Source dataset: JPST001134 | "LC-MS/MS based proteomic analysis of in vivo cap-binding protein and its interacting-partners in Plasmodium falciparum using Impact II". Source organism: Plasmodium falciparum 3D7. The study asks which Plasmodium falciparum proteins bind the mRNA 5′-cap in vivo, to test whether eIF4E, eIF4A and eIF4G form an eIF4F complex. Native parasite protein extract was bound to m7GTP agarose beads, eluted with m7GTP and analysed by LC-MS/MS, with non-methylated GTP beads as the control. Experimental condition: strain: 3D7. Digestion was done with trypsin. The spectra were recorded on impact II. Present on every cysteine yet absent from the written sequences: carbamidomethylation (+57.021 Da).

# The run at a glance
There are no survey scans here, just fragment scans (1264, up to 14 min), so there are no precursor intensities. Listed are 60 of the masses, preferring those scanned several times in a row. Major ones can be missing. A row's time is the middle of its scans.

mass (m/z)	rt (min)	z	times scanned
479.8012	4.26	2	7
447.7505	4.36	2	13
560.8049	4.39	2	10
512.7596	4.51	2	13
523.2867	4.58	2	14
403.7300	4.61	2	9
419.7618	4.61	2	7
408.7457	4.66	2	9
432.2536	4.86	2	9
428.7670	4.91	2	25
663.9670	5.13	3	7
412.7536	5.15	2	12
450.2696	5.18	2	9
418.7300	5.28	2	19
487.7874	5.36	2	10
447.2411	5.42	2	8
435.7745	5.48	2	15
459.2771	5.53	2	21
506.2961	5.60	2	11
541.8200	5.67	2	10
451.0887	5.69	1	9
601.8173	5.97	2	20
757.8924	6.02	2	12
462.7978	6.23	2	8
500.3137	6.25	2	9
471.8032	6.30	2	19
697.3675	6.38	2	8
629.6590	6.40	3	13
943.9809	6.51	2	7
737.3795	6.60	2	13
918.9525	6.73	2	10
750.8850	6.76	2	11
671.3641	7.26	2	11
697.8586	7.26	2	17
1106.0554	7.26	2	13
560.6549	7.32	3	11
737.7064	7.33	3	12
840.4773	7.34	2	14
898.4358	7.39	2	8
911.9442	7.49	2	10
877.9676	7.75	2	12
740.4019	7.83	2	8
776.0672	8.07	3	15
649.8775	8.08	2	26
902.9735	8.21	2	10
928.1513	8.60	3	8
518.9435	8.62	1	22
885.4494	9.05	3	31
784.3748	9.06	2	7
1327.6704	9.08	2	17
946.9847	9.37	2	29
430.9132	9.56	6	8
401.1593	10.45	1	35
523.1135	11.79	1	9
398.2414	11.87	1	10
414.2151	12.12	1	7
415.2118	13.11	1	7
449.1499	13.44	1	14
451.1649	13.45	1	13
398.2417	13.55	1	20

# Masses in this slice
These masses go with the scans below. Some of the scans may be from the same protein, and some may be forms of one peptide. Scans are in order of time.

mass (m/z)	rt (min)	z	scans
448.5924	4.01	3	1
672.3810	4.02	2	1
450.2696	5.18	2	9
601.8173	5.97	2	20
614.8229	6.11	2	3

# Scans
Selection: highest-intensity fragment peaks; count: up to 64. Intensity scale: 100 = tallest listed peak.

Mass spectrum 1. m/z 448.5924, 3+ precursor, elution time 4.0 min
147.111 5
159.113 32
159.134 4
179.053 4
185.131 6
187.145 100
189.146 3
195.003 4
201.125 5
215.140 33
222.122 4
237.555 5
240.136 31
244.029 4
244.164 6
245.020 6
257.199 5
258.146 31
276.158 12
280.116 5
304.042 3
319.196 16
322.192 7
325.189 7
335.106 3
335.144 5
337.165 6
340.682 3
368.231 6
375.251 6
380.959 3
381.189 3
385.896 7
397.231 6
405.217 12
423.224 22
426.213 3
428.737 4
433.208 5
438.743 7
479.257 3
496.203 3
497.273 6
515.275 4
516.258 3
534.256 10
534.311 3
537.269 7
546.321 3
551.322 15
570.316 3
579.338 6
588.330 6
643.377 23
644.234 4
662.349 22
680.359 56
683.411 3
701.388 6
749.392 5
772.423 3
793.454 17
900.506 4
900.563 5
Fragment matches: 159.113 a2, 643.377 y7, 319.196 y3, 322.192 y7++, 579.338 y11++, 701.388 b6, 201.125 y2-NH3, 147.111 y1, 900.506 y9, 546.321 y6, 772.423 y8, 570.316 y11-H2O++
ID: SVEKKEPGAVTAK
Posterior probability: 90%
Other candidates: none
From: Elongation factor 1-alpha (PF3D7_1357000, Q8I0P6)

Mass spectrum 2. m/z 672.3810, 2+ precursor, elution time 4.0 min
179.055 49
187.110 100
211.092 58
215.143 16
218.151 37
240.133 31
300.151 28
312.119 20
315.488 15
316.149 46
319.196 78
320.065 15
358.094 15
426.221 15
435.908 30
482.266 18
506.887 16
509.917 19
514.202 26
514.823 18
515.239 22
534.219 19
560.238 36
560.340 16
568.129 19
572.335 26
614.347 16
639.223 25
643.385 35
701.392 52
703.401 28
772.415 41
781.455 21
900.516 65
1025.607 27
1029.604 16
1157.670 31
Same neutral mass as scan 1, at another charge and at about the same time. Recurring here: that scan's b6, y3, y7, y8 and y9.
Fragment matches: 187.110 b2, 319.196 y3, 900.516 y9, 701.392 b6, 316.149 b3, 772.415 y8, 218.151 y2, 643.385 y7, 1157.670 y11, 572.335 b5
ID: SVEKKEPGAVTAK
Posterior probability: 99%
Other candidates: none
From: Elongation factor 1-alpha (PF3D7_1357000, Q8I0P6)

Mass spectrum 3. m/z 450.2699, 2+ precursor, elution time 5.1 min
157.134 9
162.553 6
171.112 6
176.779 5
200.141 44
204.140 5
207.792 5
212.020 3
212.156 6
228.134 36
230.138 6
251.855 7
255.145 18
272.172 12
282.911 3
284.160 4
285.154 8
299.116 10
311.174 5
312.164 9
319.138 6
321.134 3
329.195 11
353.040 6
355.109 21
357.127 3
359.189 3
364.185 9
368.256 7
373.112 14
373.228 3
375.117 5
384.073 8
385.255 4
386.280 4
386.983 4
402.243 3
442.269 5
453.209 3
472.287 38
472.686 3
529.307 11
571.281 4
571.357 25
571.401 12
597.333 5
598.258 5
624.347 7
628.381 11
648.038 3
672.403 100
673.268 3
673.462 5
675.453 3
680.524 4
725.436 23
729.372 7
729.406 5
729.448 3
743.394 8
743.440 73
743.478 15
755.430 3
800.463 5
Fragment matches: no ion series assigned
ID: unidentified

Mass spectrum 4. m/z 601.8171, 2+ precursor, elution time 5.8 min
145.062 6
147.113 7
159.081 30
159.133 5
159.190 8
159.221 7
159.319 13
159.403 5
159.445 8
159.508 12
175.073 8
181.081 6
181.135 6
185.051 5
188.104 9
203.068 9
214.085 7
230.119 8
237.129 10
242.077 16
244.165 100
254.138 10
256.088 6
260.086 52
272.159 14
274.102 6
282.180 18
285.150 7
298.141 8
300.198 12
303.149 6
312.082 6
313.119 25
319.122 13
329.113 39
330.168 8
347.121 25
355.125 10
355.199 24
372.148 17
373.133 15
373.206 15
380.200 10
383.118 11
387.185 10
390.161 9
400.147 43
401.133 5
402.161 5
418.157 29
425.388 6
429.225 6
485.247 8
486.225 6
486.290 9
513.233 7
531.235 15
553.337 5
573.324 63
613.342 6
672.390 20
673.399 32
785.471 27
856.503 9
Fragment matches: 244.165 y2, 573.324 y5, 260.086 b3, 400.147 b5-H2O, 329.113 b4-H2O, 418.157 b5, 785.471 y7, 347.121 b4, 355.199 y3-H2O, 672.390 y6, 242.077 b3-H2O, 373.206 y3, 531.235 b6, 272.159 int(SAL), 319.122 a4, 387.185 int(DSAL), 856.503 y8, 486.290 y4, 390.161 a5, 147.113 y1, 513.233 b6-H2O, 274.102 int(DSA), 145.062 b2
ID: SGDSALVSLEPK
Posterior probability: 99%
Other candidates: none
From: Elongation factor 1-alpha (PF3D7_1357000, Q8I0P6)

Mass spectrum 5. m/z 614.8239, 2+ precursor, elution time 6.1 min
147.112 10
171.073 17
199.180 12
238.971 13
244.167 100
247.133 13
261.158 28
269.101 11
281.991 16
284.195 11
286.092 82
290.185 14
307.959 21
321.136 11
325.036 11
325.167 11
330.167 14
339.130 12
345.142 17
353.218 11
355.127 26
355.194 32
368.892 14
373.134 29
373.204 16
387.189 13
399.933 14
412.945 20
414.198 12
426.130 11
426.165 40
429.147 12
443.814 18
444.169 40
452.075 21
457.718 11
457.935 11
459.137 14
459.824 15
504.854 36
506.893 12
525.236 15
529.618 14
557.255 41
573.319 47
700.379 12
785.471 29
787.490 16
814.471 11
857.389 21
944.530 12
Relative to scan 4, this peptide measures about 26.01 Da heavier. Recurring here: that scan's y1, y2, y3, y5 and y7. Shifted by that mass: that scan's b2 to 171.073, b4 to 373.134, b5 to 444.169, b6 to 557.255.
Fragment matches: 244.167 y2, 573.319 y5, 557.255 b6, 426.165 b5-H2O, 444.169 b5, 355.194 y3-H2O, 785.471 y7, 373.134 b4, 355.127 b4-H2O, 171.073 b2, 373.204 y3, 284.195 int(ALV), 147.112 y1
ID: (+26.02)-SGDSALVSLEPK
Posterior probability: 90%
Other candidates: none
From: Elongation factor 1-alpha (PF3D7_1357000, Q8I0P6)

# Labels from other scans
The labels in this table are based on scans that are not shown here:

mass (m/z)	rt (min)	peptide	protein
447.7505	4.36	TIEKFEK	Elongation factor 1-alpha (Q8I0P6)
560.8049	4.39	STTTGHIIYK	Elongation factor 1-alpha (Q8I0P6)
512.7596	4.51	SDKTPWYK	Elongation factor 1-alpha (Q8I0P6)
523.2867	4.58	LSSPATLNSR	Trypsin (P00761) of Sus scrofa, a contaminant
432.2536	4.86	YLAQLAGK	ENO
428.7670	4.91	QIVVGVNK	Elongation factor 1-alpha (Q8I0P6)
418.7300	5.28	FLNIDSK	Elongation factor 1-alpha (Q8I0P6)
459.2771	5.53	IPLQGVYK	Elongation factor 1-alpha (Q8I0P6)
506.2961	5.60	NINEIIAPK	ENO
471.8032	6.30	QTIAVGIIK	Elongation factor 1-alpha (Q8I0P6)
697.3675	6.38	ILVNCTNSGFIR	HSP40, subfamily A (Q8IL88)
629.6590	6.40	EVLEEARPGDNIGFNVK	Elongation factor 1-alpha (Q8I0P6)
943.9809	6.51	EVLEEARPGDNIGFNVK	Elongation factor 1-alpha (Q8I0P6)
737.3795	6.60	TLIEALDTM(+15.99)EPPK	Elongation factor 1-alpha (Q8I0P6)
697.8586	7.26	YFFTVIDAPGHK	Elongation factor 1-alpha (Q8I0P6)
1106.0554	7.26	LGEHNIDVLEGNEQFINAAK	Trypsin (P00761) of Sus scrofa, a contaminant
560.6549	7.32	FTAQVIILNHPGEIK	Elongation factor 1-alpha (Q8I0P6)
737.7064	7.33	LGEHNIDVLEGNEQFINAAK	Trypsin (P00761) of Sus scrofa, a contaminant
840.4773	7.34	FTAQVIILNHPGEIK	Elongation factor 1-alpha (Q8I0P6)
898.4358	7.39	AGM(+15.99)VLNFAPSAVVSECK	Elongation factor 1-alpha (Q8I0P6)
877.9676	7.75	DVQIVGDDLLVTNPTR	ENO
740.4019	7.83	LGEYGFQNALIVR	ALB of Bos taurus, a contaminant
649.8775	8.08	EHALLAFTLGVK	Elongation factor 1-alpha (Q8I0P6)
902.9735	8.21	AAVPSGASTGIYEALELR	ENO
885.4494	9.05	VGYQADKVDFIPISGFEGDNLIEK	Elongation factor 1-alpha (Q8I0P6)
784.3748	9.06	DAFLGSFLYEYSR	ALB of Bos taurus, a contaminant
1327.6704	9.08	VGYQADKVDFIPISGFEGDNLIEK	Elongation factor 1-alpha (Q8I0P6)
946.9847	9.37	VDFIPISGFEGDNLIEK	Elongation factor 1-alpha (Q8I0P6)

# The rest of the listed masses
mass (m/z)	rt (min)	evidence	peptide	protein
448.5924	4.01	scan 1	SVEKKEPGAVTAK	Elongation factor 1-alpha (Q8I0P6)
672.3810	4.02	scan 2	SVEKKEPGAVTAK	Elongation factor 1-alpha (Q8I0P6)
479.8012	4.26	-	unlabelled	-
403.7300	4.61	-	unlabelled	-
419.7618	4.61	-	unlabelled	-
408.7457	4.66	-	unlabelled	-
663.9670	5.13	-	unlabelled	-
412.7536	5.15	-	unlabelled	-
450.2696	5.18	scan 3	unlabelled	-
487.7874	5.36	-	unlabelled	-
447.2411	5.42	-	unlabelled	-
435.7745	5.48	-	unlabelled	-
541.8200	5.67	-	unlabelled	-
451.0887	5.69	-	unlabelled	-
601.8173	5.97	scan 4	SGDSALVSLEPK	Elongation factor 1-alpha (Q8I0P6)
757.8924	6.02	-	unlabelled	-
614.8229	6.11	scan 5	(+26.02)-SGDSALVSLEPK	Elongation factor 1-alpha (Q8I0P6)
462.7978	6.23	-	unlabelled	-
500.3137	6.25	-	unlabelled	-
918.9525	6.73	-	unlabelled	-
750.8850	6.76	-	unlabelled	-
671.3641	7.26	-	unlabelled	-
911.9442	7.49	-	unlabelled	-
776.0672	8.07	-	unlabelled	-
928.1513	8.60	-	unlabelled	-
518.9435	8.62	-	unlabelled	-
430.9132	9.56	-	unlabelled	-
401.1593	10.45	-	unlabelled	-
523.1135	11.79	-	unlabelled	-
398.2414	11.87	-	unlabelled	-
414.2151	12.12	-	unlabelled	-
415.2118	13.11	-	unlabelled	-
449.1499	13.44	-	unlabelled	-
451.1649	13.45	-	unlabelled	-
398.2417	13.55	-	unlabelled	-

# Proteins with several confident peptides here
- Scans 1, 2, 4 and 5: 2 peptides of Elongation factor 1-alpha (PF3D7_1357000, Q8I0P6). These scans cover residues 382-393 and 426-438 of its 443 residues.